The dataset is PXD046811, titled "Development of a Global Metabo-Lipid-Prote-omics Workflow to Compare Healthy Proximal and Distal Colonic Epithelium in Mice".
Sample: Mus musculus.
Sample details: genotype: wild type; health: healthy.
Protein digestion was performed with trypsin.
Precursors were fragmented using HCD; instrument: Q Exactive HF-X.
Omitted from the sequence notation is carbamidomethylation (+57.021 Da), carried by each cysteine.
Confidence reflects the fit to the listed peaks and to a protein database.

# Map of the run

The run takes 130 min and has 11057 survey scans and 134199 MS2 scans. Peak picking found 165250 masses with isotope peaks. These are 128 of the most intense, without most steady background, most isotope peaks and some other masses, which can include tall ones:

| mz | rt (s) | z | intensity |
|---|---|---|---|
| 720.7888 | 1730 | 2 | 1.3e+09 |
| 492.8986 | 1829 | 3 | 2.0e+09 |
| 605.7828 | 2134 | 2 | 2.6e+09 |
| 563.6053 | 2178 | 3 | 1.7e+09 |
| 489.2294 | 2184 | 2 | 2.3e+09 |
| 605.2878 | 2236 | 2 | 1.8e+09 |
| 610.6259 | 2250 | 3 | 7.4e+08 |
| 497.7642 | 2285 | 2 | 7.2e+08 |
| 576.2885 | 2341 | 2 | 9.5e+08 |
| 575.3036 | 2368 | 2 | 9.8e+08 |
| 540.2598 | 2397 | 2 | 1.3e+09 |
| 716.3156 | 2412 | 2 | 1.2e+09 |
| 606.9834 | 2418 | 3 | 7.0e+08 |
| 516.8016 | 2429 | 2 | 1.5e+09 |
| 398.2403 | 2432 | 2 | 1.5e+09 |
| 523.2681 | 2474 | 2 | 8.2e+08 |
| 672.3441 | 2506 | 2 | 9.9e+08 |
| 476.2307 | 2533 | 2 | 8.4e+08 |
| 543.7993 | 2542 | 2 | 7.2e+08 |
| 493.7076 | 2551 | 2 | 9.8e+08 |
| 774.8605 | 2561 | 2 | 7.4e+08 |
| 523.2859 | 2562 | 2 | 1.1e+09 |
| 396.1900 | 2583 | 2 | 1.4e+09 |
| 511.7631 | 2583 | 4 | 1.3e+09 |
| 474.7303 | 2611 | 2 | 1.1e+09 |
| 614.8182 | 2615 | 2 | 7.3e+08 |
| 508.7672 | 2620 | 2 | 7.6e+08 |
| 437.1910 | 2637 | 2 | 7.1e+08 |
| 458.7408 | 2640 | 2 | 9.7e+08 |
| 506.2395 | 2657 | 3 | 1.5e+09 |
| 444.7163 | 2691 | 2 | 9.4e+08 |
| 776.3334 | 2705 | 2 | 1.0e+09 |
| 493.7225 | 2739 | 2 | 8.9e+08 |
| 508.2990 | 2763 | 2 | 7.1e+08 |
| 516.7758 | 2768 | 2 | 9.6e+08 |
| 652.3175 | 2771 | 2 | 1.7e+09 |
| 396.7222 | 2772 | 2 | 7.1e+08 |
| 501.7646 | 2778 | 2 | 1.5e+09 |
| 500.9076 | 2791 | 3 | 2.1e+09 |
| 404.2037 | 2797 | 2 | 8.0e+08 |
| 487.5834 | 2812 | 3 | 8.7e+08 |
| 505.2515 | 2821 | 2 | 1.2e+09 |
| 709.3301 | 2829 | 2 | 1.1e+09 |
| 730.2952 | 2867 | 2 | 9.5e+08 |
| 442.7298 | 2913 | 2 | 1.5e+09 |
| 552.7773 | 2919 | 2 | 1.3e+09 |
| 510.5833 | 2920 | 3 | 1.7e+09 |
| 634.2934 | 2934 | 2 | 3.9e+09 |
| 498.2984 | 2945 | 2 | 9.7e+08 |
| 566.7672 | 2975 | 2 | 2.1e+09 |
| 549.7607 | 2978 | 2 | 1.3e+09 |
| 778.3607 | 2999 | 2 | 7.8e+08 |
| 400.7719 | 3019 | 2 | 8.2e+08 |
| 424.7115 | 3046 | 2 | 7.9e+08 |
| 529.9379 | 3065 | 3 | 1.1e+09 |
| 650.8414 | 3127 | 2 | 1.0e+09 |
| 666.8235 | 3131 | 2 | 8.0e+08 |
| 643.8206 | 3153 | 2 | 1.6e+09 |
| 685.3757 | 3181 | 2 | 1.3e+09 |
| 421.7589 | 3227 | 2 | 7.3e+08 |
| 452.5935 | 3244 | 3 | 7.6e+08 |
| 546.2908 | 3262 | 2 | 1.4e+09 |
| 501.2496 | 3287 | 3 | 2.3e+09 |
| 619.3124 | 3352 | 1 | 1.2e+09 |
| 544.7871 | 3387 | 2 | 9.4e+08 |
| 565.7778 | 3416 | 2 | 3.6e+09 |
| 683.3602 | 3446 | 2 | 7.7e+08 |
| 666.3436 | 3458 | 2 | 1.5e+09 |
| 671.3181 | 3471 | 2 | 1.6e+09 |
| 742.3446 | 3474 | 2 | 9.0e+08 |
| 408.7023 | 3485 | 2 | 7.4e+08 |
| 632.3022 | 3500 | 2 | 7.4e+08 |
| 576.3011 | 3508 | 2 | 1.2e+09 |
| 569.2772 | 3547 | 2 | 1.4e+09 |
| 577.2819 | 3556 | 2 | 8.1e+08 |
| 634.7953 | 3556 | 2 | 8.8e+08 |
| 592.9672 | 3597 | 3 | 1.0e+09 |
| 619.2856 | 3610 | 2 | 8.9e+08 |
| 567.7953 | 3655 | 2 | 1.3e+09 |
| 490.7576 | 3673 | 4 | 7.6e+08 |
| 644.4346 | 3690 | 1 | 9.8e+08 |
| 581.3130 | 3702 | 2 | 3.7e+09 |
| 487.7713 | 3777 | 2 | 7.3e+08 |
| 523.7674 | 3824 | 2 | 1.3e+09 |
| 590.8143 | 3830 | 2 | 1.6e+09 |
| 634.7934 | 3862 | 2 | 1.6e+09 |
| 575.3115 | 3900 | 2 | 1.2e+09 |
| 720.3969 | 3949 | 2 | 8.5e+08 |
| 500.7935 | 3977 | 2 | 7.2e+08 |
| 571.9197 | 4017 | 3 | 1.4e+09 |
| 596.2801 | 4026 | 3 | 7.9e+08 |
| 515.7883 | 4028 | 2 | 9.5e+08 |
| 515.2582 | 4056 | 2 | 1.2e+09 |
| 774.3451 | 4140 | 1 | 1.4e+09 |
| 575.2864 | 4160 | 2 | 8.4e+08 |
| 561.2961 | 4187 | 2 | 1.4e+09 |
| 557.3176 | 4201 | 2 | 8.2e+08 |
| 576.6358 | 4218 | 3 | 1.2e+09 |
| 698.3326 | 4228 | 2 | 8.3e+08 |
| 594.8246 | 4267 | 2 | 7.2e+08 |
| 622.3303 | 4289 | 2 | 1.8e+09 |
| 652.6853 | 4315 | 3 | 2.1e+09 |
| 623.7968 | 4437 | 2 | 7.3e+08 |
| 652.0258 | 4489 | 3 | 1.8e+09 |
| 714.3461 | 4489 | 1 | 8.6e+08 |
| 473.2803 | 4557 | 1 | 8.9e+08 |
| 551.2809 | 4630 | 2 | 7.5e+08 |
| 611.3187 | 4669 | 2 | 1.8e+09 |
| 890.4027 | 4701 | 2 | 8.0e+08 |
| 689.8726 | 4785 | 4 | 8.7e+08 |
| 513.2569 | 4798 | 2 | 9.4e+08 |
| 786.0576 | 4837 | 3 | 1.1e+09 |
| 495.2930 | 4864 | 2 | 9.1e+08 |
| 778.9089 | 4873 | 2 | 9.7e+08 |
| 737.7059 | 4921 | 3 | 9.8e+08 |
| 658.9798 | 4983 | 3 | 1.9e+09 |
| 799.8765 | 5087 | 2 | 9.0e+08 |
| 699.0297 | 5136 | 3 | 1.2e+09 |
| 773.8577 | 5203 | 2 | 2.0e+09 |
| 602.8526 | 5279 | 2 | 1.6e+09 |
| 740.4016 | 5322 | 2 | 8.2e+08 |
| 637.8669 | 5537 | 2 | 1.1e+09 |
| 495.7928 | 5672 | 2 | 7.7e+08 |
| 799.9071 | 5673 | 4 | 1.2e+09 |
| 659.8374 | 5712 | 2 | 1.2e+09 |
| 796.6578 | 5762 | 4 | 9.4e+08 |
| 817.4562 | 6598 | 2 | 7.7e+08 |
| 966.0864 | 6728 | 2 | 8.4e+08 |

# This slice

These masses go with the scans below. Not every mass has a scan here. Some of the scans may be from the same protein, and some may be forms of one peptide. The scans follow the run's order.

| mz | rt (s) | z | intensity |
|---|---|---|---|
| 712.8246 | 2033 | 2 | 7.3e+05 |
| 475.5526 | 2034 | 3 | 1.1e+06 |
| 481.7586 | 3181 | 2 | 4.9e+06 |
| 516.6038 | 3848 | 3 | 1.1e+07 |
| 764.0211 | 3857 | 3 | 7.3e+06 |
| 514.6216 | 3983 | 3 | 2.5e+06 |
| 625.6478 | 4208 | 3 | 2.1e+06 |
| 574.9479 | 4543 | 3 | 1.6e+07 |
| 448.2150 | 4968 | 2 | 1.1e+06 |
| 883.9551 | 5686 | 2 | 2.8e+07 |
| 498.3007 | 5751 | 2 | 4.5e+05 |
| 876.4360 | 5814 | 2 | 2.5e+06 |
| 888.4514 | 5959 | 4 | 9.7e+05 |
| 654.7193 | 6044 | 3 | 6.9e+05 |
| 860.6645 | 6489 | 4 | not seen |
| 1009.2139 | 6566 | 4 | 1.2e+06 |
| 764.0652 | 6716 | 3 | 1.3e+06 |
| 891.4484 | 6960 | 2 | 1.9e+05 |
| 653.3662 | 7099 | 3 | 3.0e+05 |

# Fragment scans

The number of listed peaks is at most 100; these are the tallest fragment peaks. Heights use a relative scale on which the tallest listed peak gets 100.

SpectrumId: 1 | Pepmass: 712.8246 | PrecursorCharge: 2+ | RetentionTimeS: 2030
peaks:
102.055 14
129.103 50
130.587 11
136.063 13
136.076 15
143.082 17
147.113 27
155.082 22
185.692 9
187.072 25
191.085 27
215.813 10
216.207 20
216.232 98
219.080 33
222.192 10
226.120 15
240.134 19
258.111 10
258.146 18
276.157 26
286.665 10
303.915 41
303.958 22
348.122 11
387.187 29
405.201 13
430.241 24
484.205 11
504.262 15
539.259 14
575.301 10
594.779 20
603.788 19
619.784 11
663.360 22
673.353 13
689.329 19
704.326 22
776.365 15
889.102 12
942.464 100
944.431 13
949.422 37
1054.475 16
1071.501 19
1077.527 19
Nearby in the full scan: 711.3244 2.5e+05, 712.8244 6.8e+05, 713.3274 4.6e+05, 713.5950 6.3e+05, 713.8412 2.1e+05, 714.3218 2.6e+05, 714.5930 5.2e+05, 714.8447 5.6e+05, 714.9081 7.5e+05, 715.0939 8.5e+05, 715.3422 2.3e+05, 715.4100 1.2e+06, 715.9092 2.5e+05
Interpretation: SMEKENMAVEEK, probability 99%
Protein: Coiled-coil domain-containing protein 9 (Ccdc9, Q8VC31)
What each peak is: E immonium = 102.055; y1-H2O = 129.103; y1 = 147.113; a2 = 191.085; b2 = 219.080; y2-H2O = 258.146; y2 = 276.157; b3 = 348.122; y3-H2O = 387.187; y3 = 405.201; y4 = 504.262; y9^2 = 539.259; y5 = 575.301; y10-H2O^2 = 594.779; y10^2 = 603.788; y6-NH3 = 689.329; y8 = 949.422; y9 = 1077.527
Apparently also in the isolation window: GPAEEPGDATAPGTR/2 at m/z 713.34, with b2 = 155.082; b3 = 226.120; y4 = 430.241; b5 = 484.205; y10 = 942.464; y11 = 1071.501

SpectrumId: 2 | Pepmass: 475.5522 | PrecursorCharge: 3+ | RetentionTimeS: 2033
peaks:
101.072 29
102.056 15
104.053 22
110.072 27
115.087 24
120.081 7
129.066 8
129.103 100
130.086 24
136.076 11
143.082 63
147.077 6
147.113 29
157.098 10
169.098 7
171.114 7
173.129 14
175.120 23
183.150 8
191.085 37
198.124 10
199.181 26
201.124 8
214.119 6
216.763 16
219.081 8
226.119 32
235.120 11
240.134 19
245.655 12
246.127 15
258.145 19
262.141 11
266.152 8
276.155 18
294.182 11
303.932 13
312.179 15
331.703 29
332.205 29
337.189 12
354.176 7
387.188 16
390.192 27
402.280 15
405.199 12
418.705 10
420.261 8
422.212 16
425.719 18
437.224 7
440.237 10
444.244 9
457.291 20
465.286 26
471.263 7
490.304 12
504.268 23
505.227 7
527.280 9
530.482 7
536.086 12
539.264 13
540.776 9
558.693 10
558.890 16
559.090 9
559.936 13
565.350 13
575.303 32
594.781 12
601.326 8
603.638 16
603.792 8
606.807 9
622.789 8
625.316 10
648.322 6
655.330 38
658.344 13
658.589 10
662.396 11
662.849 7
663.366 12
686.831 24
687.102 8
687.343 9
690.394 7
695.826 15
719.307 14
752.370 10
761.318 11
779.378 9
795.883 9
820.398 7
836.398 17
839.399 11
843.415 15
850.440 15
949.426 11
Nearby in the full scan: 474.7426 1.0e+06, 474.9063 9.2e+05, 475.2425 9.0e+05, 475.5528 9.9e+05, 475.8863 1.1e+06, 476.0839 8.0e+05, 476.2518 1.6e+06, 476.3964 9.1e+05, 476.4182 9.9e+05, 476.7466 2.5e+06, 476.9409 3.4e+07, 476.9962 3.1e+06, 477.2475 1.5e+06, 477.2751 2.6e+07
Same neutral mass as scan 1, in a different charge state and at about the same time. The peaks in common include that scan's y1, y2, y3, y4, y5, y8, y9^2 and y10^2.
Interpretation: SMEKENMAVEEK, probability 99%
Protein: Coiled-coil domain-containing protein 9 (Ccdc9, Q8VC31)
What each peak is: E immonium = 102.056; M immonium = 104.053; y1-H2O = 129.103; y1-NH3 = 130.086; y1 = 147.113; a2 = 191.085; b2 = 219.081; y2-H2O = 258.145; y2 = 276.155; y3-H2O = 387.188; y3 = 405.199; y4 = 504.268; y9^2 = 539.264; y5 = 575.303; y10-H2O^2 = 594.781; y10^2 = 603.792; b6 = 719.307; y7 = 820.398; y8 = 949.426

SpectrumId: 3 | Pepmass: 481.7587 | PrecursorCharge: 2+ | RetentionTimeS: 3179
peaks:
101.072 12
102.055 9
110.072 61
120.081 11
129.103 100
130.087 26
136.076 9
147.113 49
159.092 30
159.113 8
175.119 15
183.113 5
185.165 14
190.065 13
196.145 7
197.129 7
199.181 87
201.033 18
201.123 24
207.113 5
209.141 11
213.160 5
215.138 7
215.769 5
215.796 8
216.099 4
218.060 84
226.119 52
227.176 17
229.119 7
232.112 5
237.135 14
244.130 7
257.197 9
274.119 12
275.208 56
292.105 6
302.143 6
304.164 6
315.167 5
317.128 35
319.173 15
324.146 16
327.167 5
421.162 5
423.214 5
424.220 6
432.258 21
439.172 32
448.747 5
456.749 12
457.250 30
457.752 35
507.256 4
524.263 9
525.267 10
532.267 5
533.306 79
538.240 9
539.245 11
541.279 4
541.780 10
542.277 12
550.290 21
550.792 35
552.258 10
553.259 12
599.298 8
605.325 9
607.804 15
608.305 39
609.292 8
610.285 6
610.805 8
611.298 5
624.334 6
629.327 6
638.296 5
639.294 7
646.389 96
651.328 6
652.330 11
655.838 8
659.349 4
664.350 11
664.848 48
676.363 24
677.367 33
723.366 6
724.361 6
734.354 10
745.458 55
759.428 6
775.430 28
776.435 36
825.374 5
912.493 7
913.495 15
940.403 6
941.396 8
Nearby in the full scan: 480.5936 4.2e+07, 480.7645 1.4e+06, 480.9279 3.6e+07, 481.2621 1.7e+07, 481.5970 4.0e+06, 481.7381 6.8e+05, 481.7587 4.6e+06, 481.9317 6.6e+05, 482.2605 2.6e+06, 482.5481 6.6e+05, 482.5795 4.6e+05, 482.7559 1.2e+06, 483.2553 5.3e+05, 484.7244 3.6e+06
Interpretation: GCVITISGR, probability 99%
Protein: Cytosolic acyl coenzyme A thioester hydrolase (Acot7, Q91V12)
What each peak is: y1 = 175.119; a2 = 190.065; b2 = 218.060; y3-NH3 = 302.143; b3 = 317.128; y3 = 319.173; y4 = 432.258; y5 = 533.306; y6 = 646.389; y7 = 745.458
Apparently also in the isolation window: ILDWHVANTDKK/3 at m/z 480.59, with y1 = 147.113; b2 = 227.176; y2 = 275.208; y5 = 605.325; y6 = 676.363; y7 = 775.430; y8 = 912.493

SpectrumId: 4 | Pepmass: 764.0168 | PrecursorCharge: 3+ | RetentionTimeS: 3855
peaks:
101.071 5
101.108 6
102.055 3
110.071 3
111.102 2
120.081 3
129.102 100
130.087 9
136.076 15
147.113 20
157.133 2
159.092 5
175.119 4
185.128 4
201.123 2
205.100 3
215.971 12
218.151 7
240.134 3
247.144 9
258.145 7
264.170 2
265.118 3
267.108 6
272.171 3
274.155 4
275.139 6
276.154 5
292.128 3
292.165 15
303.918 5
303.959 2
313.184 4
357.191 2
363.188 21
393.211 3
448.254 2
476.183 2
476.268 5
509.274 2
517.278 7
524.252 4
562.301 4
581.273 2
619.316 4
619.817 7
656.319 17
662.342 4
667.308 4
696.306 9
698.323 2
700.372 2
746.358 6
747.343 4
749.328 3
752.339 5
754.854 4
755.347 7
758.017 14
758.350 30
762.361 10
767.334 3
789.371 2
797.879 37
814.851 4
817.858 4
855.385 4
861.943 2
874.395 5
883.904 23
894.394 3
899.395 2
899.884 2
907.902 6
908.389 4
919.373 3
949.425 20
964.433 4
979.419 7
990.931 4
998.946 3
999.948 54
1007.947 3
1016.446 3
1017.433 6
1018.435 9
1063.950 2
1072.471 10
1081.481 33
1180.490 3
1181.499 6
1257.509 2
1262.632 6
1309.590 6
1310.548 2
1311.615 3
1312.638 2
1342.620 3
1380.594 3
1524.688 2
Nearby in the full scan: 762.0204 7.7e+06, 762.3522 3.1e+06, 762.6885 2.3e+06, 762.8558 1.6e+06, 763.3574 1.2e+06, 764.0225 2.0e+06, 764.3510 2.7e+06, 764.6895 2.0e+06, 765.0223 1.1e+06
Interpretation: KYTMGDAPDYDRSQWLSEK, probability 90%
Protein: Glutathione S-transferase Mu 2 (Gstm2, P15626)
What each peak is: Q immonium = 101.071; a1 = 101.108; E immonium = 102.055; y1-H2O = 129.102; y1-NH3 = 130.087; Y immonium = 136.076; y1 = 147.113; W immonium = 159.092; int. LS = 201.123; y2-H2O = 258.145; a2 = 264.170; int. YT = 265.118; b2-H2O = 274.155; b2-NH3 = 275.139; y2 = 276.154; b2 = 292.165; y3 = 363.188; b3 = 393.211; y4 = 476.268; y8^2 = 517.278; b4 = 524.252; b5 = 581.273; y10^2 = 656.319; y5 = 662.342; b6 = 696.306; b7-H2O = 749.328; p-H2O^3 = 758.017; p-NH3^3 = 758.350; y12^2 = 762.361; b7 = 767.334; y13-NH3^2 = 789.371; y13^2 = 797.879; b14^2 = 814.851; y14^2 = 855.385; y15^2 = 883.904; b15-NH3^2 = 899.395; b15^2 = 907.902; y16^2 = 949.425; b16^2 = 964.433; b9 = 979.419; y17-H2O^2 = 990.931; b17-H2O^2 = 998.946; y17^2 = 999.948; b17^2 = 1007.947; b18-NH3^2 = 1063.950; b18^2 = 1072.471; y18^2 = 1081.481; b11 = 1257.509; y10 = 1311.615

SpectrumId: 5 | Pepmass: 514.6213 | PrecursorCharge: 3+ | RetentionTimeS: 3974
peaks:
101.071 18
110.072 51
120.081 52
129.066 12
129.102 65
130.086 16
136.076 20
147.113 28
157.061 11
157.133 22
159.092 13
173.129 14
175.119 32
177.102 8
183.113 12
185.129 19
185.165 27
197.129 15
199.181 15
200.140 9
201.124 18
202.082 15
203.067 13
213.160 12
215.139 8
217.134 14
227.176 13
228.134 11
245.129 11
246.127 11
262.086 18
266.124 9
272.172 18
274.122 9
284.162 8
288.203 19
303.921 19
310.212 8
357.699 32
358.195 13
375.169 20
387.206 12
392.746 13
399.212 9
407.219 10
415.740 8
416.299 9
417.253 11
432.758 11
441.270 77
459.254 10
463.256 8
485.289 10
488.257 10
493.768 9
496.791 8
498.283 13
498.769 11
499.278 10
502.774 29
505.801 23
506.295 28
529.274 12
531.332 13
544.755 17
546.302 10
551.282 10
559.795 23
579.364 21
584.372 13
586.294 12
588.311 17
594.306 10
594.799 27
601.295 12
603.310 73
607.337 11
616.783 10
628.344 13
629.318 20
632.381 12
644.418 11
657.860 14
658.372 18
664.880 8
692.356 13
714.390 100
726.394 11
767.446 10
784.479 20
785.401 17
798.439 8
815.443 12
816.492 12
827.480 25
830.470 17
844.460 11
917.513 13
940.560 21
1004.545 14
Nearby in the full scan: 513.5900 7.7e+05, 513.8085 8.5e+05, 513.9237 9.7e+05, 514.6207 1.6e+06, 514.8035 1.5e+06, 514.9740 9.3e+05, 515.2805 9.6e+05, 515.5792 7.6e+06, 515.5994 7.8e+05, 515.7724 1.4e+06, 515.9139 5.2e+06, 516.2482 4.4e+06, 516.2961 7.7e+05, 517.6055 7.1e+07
Interpretation: AGVTCIILPAENRK, probability 99%
Protein: Lon protease homolog, mitochondrial (Lonp1, Q8CGK3)
What each peak is: a2 = 101.071; b2 = 129.066; y1-H2O = 129.102; y1-NH3 = 130.086; y1 = 147.113; a3 = 200.140; b3 = 228.134; y6^2 = 357.699; y3 = 417.253; y4-NH3 = 529.274; y4 = 546.302; y10^2 = 607.337; y11^2 = 657.860; y6 = 714.390; y7 = 827.480; y8 = 940.560

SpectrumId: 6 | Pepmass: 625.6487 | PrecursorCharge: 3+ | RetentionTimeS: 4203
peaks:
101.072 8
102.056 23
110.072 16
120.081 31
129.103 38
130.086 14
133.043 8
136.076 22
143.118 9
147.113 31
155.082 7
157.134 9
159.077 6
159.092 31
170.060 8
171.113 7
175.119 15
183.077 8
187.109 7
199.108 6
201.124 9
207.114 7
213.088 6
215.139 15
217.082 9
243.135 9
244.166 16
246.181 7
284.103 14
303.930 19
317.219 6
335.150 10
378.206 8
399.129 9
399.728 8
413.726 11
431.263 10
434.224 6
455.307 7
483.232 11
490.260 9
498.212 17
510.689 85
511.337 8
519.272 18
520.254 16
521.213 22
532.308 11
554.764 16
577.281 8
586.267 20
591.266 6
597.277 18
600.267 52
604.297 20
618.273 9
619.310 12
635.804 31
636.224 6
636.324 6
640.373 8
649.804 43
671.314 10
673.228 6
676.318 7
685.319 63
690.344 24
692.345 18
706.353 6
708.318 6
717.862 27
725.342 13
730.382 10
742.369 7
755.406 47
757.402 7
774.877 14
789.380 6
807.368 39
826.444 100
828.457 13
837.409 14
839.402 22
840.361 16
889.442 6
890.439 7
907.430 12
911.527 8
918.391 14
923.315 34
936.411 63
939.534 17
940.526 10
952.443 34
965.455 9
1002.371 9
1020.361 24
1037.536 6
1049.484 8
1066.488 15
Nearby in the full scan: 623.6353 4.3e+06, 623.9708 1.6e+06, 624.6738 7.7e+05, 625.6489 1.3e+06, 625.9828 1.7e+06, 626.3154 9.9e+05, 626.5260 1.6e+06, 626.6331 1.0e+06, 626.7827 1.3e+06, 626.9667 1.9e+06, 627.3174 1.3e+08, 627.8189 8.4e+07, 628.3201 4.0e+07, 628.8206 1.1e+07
Interpretation: LRQLEDAIEDCTNAVK, probability 99%
Protein: DnaJ homolog subfamily C member 7 (Dnajc7, Q9QYI3)
What each peak is: Q immonium = 101.072; E immonium = 102.056; y1-H2O = 129.103; y1-NH3 = 130.086; C(cam) immonium = 133.043; y1 = 147.113; y2 = 246.181; y3 = 317.219; b6^2 = 378.206; b7^2 = 413.726; y4 = 431.263; b4 = 511.337; y5 = 532.308; b5 = 640.373; y6 = 692.345; b6 = 755.406; y7 = 807.368; b7 = 826.444; a8 = 911.527; y8-H2O = 918.391; y8 = 936.411; b8 = 939.534; y9 = 1049.484

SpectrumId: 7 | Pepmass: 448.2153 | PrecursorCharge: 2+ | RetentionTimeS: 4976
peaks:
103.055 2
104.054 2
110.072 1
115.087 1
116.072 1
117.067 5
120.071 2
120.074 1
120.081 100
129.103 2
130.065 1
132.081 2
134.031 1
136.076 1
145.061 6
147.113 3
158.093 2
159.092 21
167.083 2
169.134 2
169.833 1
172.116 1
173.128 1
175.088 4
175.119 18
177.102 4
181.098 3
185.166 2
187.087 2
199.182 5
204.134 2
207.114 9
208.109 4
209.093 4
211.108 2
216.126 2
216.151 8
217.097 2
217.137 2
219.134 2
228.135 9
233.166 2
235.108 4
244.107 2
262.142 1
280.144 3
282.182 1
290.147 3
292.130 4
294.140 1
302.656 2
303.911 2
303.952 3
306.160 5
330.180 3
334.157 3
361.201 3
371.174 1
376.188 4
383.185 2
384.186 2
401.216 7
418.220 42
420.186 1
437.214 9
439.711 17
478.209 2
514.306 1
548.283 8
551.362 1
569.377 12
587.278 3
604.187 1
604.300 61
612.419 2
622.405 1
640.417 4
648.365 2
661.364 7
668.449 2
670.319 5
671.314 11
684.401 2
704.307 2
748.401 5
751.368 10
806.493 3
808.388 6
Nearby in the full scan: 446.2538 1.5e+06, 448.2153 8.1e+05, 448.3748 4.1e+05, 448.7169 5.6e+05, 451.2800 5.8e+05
Interpretation: SGFWGWR, probability 99%
Protein: Ankyrin repeat domain-containing protein 13A (Ankrd13a, Q80UP5)
What each peak is: a2 = 117.067; F immonium = 120.081; b2 = 145.061; y1-NH3 = 158.093; W immonium = 159.092; y1 = 175.119; int. WG = 244.107; b3 = 292.130; y4-NH3^2 = 294.140; y4^2 = 302.656; int. FW-CO = 306.160; int. FW = 334.157; y2 = 361.201; y5^2 = 376.188; y3 = 418.220; b4 = 478.209; y4-NH3 = 587.278; y4 = 604.300; y5 = 751.368; y6 = 808.388

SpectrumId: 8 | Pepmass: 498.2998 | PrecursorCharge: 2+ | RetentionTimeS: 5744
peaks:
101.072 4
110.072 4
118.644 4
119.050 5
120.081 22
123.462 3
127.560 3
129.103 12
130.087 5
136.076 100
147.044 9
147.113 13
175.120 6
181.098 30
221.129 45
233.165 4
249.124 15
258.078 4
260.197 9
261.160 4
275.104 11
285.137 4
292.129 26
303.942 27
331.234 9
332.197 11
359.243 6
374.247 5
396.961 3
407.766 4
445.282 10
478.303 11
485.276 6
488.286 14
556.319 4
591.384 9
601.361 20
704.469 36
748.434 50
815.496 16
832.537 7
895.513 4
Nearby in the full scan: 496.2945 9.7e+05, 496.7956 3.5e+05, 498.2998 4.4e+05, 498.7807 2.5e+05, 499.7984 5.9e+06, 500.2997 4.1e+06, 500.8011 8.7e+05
Interpretation: YQLLFALK, probability 99%
Protein: Tudor-interacting repair regulator protein (Nudt16l1, Q8VHN8)
What each peak is: Q immonium = 101.072; F immonium = 120.081; y1-H2O = 129.103; y1-NH3 = 130.087; Y immonium = 136.076; y1 = 147.113; int. LF-CO = 233.165; y2 = 260.197; int. LF = 261.160; b2-NH3 = 275.104; b2 = 292.129; y3 = 331.234; int. LFA = 332.197; int. LLF = 374.247; int. LLFA = 445.282; y4 = 478.303; y5 = 591.384; y6 = 704.469; y7-NH3 = 815.496; y7 = 832.537

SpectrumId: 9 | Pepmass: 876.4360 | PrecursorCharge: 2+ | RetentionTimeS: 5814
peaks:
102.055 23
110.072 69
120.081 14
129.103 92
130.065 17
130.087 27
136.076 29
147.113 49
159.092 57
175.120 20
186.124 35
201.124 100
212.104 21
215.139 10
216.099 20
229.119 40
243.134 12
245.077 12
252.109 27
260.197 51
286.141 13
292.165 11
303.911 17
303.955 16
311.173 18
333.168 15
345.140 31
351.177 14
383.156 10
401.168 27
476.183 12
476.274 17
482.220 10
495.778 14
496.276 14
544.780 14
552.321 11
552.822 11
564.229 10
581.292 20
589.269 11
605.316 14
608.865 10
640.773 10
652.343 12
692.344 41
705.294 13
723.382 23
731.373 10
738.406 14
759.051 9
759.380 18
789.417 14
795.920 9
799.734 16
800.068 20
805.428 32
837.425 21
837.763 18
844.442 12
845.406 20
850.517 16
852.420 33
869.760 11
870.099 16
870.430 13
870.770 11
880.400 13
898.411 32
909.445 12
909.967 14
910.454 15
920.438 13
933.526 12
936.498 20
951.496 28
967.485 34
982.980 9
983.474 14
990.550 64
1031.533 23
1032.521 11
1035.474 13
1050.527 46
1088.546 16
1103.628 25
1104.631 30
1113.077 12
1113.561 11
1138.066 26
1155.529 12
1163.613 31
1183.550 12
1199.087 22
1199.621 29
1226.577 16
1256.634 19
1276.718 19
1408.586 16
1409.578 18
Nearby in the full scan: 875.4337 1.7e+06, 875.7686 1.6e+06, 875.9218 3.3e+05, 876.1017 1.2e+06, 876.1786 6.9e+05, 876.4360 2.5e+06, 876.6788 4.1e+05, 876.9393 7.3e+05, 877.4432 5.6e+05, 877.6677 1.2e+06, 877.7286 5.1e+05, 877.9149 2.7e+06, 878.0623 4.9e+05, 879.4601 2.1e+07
Interpretation: TNEMLLNFNNLSSVR, probability 90%
Protein: KxDL motif-containing protein 1 (Kxd1, E9Q4P0)
What each peak is: E immonium = 102.055; F immonium = 120.081; y1 = 175.120; b2 = 216.099; b3 = 345.140; b4 = 476.183; b5 = 589.269; y7 = 789.417; y8 = 936.498; y9-H2O = 1032.521; y9 = 1050.527; y10 = 1163.613; y11 = 1276.718

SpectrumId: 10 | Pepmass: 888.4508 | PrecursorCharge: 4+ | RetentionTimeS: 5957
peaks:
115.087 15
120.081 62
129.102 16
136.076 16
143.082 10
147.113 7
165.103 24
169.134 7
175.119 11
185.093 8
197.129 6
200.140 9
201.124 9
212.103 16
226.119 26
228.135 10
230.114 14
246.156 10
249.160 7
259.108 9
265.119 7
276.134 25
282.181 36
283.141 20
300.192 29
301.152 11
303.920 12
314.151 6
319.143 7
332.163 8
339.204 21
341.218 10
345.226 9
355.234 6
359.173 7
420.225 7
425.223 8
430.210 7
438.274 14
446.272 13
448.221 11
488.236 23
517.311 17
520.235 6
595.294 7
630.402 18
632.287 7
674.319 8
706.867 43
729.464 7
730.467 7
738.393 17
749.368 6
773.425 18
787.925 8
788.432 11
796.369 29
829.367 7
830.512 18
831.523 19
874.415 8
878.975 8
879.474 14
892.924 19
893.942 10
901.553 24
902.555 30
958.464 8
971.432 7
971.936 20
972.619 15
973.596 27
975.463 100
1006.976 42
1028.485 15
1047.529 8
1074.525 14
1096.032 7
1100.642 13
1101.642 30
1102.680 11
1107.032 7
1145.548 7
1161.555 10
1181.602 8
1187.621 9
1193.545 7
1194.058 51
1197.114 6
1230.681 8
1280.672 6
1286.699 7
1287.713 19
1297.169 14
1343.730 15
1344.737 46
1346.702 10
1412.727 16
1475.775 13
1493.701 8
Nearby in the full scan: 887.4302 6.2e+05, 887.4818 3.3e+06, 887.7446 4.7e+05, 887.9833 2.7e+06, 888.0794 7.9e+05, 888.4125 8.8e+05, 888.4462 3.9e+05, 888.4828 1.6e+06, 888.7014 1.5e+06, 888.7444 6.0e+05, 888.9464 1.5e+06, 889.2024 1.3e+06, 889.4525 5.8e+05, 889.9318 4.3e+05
Interpretation: AASAFFTYVSLNQEGKPMPVPQLVPETEDEKK, probability 90%
Protein: Cytosolic acyl coenzyme A thioester hydrolase (Acot7, Q91V12)
What each peak is: a2 = 115.087; F immonium = 120.081; y1-H2O = 129.102; Y immonium = 136.076; b2 = 143.082; y1 = 147.113; b3-H2O = 212.103; b3 = 230.114; b4-H2O = 283.141; b4 = 301.152; int. PQL = 339.204; int. QLV = 341.218; a5 = 420.225; int. PMPV = 425.223; b5-H2O = 430.210; int. VPQL = 438.274; b5 = 448.221; y8^2 = 488.236; b6 = 595.294; y12^2 = 706.867; y6 = 749.368; b9 = 958.464; y8 = 975.463; y9 = 1074.525; y10 = 1187.621; y21^2 = 1197.114; y23^2 = 1297.169; y24^2 = 1346.702; y12 = 1412.727
Apparently also in the isolation window: ISVMGGEQAATVLATVAR/2 at m/z 887.48, with y1 = 175.119; b2 = 201.124; y2 = 246.156; b3 = 300.192; y3 = 345.226; y4 = 446.272; y5 = 517.311; b7 = 674.319; y7 = 729.464; y8 = 830.512; y9 = 901.553; y11 = 1100.642; y14 = 1343.730

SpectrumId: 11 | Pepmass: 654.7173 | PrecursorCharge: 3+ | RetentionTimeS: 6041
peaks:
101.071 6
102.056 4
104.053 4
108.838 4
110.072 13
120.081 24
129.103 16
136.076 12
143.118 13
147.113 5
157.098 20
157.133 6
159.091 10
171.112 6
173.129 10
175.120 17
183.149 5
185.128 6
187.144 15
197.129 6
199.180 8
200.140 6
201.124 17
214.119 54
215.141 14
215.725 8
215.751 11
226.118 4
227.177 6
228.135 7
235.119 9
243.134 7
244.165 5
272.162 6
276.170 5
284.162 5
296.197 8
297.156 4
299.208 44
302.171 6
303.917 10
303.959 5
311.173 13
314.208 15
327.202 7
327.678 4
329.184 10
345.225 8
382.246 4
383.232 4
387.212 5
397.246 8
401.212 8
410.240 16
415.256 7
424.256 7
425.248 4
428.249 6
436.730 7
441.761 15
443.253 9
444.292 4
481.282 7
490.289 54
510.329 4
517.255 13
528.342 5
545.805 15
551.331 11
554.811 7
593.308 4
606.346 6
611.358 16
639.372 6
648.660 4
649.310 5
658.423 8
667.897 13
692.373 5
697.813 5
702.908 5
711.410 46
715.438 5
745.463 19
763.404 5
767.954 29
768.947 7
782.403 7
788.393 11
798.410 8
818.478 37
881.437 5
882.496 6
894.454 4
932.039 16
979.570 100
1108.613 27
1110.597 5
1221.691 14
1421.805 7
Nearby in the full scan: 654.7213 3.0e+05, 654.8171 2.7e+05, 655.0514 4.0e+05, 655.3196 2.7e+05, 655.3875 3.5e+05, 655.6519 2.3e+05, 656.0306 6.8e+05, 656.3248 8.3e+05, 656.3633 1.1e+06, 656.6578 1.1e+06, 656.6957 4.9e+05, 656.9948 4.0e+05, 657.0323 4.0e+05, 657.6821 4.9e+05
Interpretation: VGGLTLSLLEPHSTLVAVR, probability 99%
Protein: Serine protease 30 (Prss30, Q9QYZ9)
What each peak is: E immonium = 102.056; H immonium = 110.072; a2 = 129.103; int. GL-CO = 143.118; b2 = 157.098; int. GL = 171.112; int. LS-CO = 173.129; y1 = 175.120; int. LT-CO = 187.144; int. LT-H2O = 197.129; int. LL-CO = 199.180; int. LS = 201.124; b3 = 214.119; int. LT = 215.141; int. LL = 227.177; int. GGL = 228.135; int. PH = 235.119; int. LE = 243.134; int. GLT = 272.162; int. TLS-H2O = 284.162; int. LSL-H2O = 296.197; a4 = 299.208; int. TLS = 302.171; int. LSL = 314.208; b4 = 327.202; int. GGLT = 329.184; y3 = 345.225; b5-H2O = 410.240; int. LTLS = 415.256; b5 = 428.249; y8^2 = 441.761; int. SLLE = 443.253; y4 = 444.292; y9-H2O^2 = 481.282; y9^2 = 490.289; y10-H2O^2 = 545.805; y10^2 = 554.811; y11^2 = 611.358; y6 = 658.423; y12^2 = 667.897; y13^2 = 711.410; y7 = 745.463; y14^2 = 767.954; y15^2 = 818.478; y18^2 = 932.039; y9 = 979.570; y10 = 1108.613; y11 = 1221.691; y13 = 1421.805

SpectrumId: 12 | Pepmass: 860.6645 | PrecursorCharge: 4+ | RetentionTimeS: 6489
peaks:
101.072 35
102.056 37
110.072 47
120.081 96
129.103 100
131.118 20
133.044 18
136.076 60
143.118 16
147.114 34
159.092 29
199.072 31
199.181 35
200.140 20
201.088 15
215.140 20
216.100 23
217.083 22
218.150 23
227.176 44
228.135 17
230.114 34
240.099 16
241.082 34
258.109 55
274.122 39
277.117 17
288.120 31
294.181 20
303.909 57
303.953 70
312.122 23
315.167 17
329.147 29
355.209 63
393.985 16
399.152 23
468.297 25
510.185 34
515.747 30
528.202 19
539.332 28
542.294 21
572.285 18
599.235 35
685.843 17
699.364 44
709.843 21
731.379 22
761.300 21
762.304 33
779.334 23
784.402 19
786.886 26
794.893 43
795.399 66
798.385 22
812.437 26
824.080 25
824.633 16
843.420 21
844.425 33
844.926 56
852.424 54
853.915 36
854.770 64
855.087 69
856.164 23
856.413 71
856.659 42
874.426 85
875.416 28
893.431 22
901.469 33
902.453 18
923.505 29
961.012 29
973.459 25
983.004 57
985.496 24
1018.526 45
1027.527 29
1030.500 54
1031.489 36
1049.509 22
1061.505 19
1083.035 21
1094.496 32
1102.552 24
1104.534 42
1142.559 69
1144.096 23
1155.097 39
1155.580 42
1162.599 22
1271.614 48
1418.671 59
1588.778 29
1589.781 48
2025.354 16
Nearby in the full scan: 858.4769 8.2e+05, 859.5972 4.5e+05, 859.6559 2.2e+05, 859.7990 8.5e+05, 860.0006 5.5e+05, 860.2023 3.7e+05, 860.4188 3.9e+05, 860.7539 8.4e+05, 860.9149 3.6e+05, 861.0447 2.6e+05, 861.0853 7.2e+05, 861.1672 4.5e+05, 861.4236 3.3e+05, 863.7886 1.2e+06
Interpretation: QSSAVMALQEACEAYLVGLFEDTNLCAIHAK, probability 99%
Protein: Histone H3.1 (H3c1, P68433)
What each peak is: a1 = 101.072; E immonium = 102.056; H immonium = 110.072; F immonium = 120.081; y1-H2O = 129.103; C(cam) immonium = 133.044; Y immonium = 136.076; y1 = 147.114; b2-NH3 = 199.072; y2-H2O = 200.140; b2 = 216.100; y2 = 218.150; int. QEA = 329.147; y3 = 355.209; y4 = 468.297; y5 = 539.332; y6 = 699.364; y12^2 = 709.843; y14^2 = 794.893; y14^2 M+1 = 795.399; y7 = 812.437; y15^2 = 844.425; y15^2 M+1 = 844.926; p-H2O^4 = 856.164; p-NH3^4 = 856.413; p-NH3^4 M+1 = 856.659; y9 = 1027.527; y30^3 = 1104.534; y10 = 1142.559; y11 = 1271.614; y12 = 1418.671; y14 = 1588.778; y14 M+1 = 1589.781

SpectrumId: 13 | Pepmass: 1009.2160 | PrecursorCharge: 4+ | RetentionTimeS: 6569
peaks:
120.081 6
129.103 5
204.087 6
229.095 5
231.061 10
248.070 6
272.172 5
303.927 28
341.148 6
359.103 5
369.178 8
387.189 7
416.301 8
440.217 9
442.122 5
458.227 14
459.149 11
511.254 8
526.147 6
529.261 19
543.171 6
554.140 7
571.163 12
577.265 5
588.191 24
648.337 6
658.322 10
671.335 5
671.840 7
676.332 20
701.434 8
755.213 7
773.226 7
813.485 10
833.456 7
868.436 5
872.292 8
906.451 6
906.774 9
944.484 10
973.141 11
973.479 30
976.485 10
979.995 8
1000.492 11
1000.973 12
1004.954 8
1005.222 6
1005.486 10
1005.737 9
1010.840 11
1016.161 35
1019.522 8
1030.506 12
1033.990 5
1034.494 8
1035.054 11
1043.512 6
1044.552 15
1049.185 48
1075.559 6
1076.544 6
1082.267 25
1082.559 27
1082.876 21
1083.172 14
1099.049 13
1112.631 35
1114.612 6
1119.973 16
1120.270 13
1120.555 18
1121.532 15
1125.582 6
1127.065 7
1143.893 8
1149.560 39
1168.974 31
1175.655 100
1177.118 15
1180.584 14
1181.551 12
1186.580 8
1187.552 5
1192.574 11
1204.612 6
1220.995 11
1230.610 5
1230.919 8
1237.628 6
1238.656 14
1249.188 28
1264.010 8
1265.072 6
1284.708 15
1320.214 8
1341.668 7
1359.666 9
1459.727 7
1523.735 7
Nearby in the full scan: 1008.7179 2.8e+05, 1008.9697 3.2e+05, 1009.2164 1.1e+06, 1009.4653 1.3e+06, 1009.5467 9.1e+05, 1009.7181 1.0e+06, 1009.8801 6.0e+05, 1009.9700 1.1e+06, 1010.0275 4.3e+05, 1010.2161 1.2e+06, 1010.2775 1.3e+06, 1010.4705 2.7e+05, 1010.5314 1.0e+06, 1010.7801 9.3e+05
Interpretation: DDNNESDVVESLDEIYHTGTFAQIHEMQDLGDKLR, probability 99%
Protein: Lon protease homolog, mitochondrial (Lonp1, Q8CGK3)
What each peak is: F immonium = 120.081; b2 = 231.061; y3 = 416.301; b4-NH3 = 442.122; b4 = 459.149; b5-NH3 = 571.163; b5 = 588.191; y11^2 = 671.335; y11^2 M+1 = 671.840; y6 = 701.434; b7-NH3 = 773.226; b8-NH3 = 872.292; y23^3 = 906.451; y25^3 = 973.141; y25^3 M+1 = 973.479; y17^2 = 979.995; p-NH3^4 = 1004.954; y26^3 = 1016.161; y27^3 = 1049.185; y9 = 1075.559; y19^2 = 1099.049; y29^3 = 1120.555; y30^3 = 1149.560; y20^2 = 1180.584; y10-H2O = 1186.580; y31^3 = 1192.574; y10 = 1204.612; y11 = 1341.668; y26^2 = 1523.735

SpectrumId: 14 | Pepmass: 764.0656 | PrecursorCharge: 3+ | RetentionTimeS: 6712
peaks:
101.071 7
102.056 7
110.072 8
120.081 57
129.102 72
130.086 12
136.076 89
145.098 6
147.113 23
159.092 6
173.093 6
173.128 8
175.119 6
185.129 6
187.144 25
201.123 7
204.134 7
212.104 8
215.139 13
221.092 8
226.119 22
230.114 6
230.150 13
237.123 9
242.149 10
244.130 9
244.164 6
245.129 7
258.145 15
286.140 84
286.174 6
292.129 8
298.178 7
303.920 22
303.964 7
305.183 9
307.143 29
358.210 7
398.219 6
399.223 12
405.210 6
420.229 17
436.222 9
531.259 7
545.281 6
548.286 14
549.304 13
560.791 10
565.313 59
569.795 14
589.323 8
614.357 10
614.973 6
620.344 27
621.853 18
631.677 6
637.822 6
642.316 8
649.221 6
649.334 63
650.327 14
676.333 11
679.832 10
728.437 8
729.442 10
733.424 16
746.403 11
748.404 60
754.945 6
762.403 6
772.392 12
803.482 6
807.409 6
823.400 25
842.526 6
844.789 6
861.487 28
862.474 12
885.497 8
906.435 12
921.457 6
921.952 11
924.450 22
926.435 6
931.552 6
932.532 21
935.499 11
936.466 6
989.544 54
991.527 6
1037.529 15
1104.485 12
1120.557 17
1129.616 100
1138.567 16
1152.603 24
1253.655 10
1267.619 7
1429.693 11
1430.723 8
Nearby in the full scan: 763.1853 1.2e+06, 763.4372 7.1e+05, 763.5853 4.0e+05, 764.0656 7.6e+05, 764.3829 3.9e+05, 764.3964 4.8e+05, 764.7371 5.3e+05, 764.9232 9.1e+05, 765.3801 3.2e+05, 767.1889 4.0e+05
Interpretation: KMSSELFTLTYGALVTQLCK, probability 99%
Protein: Trafficking protein particle complex subunit 3 (Trappc3, O55013)
What each peak is: Q immonium = 101.071; E immonium = 102.056; F immonium = 120.081; y1-H2O = 129.102; y1-NH3 = 130.086; Y immonium = 136.076; y1 = 147.113; int. VT-CO = 173.128; int. AL = 185.129; int. TL-CO = 187.144; int. VT = 201.123; int. TQ-H2O = 212.104; int. TL = 215.139; int. YG = 221.092; int. TQ = 230.114; int. QL = 242.149; int. YGA = 292.129; y2 = 307.143; int. YGAL = 405.210; y3 = 420.229; y4-NH3 = 531.259; y4 = 548.286; b10-H2O^2 = 560.791; b10^2 = 569.795; b11-H2O^2 = 642.316; y5 = 649.334; b6 = 676.333; b12^2 = 679.832; y6 = 748.404; b7 = 823.400; y7 = 861.487; b8-H2O = 906.435; b8 = 924.450; y8 = 932.532; y9 = 989.544; b9 = 1037.529; b10-H2O = 1120.557; y10 = 1152.603; y11 = 1253.655; b13 = 1429.693

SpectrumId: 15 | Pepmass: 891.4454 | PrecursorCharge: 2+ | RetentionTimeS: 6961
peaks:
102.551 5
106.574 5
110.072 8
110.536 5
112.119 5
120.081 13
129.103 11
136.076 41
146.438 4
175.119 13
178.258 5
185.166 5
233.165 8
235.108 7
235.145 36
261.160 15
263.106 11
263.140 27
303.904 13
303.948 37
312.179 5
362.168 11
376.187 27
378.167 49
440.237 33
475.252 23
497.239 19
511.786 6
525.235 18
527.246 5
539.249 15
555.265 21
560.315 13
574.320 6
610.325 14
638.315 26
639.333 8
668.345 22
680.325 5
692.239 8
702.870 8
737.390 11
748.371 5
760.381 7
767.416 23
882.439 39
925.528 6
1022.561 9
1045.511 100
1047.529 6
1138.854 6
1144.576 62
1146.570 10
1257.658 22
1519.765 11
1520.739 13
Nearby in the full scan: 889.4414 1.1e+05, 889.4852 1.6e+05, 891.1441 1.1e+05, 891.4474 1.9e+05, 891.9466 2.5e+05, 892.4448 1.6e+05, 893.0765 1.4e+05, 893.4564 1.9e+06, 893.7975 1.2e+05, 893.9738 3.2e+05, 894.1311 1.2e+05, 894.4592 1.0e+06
Interpretation: YVDFLVYDVLDQHR, probability 99%
Protein: Glutathione S-transferase Mu 2 (Gstm2, P15626)
What each peak is: H immonium = 110.072; F immonium = 120.081; Y immonium = 136.076; y1 = 175.119; int. FL-CO = 233.165; a2 = 235.145; int. FL = 261.160; b2 = 263.140; y2 = 312.179; int. DFL = 376.187; b3 = 378.167; y3 = 440.237; int. VDFL = 475.252; a4 = 497.239; b4 = 525.235; y4 = 555.265; a5 = 610.325; b5 = 638.315; y5 = 668.345; y11^2 = 702.870; b6 = 737.390; y12^2 = 760.381; y6 = 767.416; y7 = 882.439; y8 = 1045.511; y9 = 1144.576; y10 = 1257.658; y12 = 1519.765

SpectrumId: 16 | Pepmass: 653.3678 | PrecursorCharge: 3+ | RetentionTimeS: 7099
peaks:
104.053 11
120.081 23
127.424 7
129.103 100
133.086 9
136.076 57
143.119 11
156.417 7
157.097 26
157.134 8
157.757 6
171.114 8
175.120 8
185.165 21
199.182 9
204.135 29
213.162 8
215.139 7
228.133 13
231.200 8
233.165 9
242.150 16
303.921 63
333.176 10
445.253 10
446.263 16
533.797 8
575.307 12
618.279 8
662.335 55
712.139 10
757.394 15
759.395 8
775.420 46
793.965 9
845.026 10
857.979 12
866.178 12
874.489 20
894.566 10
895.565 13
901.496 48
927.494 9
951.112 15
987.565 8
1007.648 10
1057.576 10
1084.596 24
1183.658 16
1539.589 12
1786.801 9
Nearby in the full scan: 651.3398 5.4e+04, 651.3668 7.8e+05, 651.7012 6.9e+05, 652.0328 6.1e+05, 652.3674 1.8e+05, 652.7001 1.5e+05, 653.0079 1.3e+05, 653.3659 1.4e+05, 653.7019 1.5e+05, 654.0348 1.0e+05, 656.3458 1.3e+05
Interpretation: GVSELDRLTLVISELEGK, probability 99%
Protein: Tripartite motif-containing protein 26 (Trim26, Q99PN3)
What each peak is: a2 = 129.103; b2 = 157.097; int. LV-CO = 185.165; y2 = 204.135; int. LV = 213.162; int. LT = 215.139; y3 = 333.176; y4 = 446.263; b10-H2O^2 = 533.797; y5 = 575.307; y6 = 662.335; b7 = 757.394; y7 = 775.420; y15^2 = 857.979; y8 = 874.489; y16^2 = 901.496; y9 = 987.565; b10 = 1084.596; b11 = 1183.658

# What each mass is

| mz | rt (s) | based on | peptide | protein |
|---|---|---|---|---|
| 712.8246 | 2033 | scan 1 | SMEKENMAVEEK | Ccdc9 |
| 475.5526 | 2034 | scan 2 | SMEKENMAVEEK | Ccdc9 |
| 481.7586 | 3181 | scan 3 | GCVITISGR | Acot7 |
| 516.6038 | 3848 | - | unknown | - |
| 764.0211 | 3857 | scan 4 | KYTMGDAPDYDRSQWLSEK | Gstm2 |
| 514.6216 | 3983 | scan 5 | AGVTCIILPAENRK | Lonp1 |
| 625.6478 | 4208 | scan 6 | LRQLEDAIEDCTNAVK | Dnajc7 |
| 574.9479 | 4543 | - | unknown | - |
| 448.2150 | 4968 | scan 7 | SGFWGWR | Ankrd13a |
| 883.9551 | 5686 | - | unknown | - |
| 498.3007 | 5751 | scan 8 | YQLLFALK | Nudt16l1 |
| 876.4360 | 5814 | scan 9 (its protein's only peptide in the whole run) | TNEMLLNFNNLSSVR | Kxd1 (rests on one peptide) |
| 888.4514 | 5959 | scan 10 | AASAFFTYVSLNQEGKPMPVPQLVPETEDEKK | Acot7 |
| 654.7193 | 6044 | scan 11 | VGGLTLSLLEPHSTLVAVR | Prss30 |
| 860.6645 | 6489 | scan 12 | QSSAVMALQEACEAYLVGLFEDTNLCAIHAK | H3c1 |
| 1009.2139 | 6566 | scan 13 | DDNNESDVVESLDEIYHTGTFAQIHEMQDLGDKLR | Lonp1 |
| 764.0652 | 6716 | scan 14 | KMSSELFTLTYGALVTQLCK | Trappc3 |
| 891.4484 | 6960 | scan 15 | YVDFLVYDVLDQHR | Gstm2 |
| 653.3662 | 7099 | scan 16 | GVSELDRLTLVISELEGK | Trim26 |

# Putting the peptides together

- Scans 3 and 10: 2 peptides of Cytosolic acyl coenzyme A thioester hydrolase (Acot7, Q91V12). These scans cover residues 288-296 and 326-357 of its 381 residues.
- Scans 4 and 15: 2 peptides of Glutathione S-transferase Mu 2 (Gstm2, P15626). These scans cover residues 32-50 and 155-168 of its 218 residues.
- Scans 5 and 13: 2 peptides of Lon protease homolog, mitochondrial (Lonp1, Q8CGK3). These scans cover residues 159-193 and 894-907 of its 949 residues.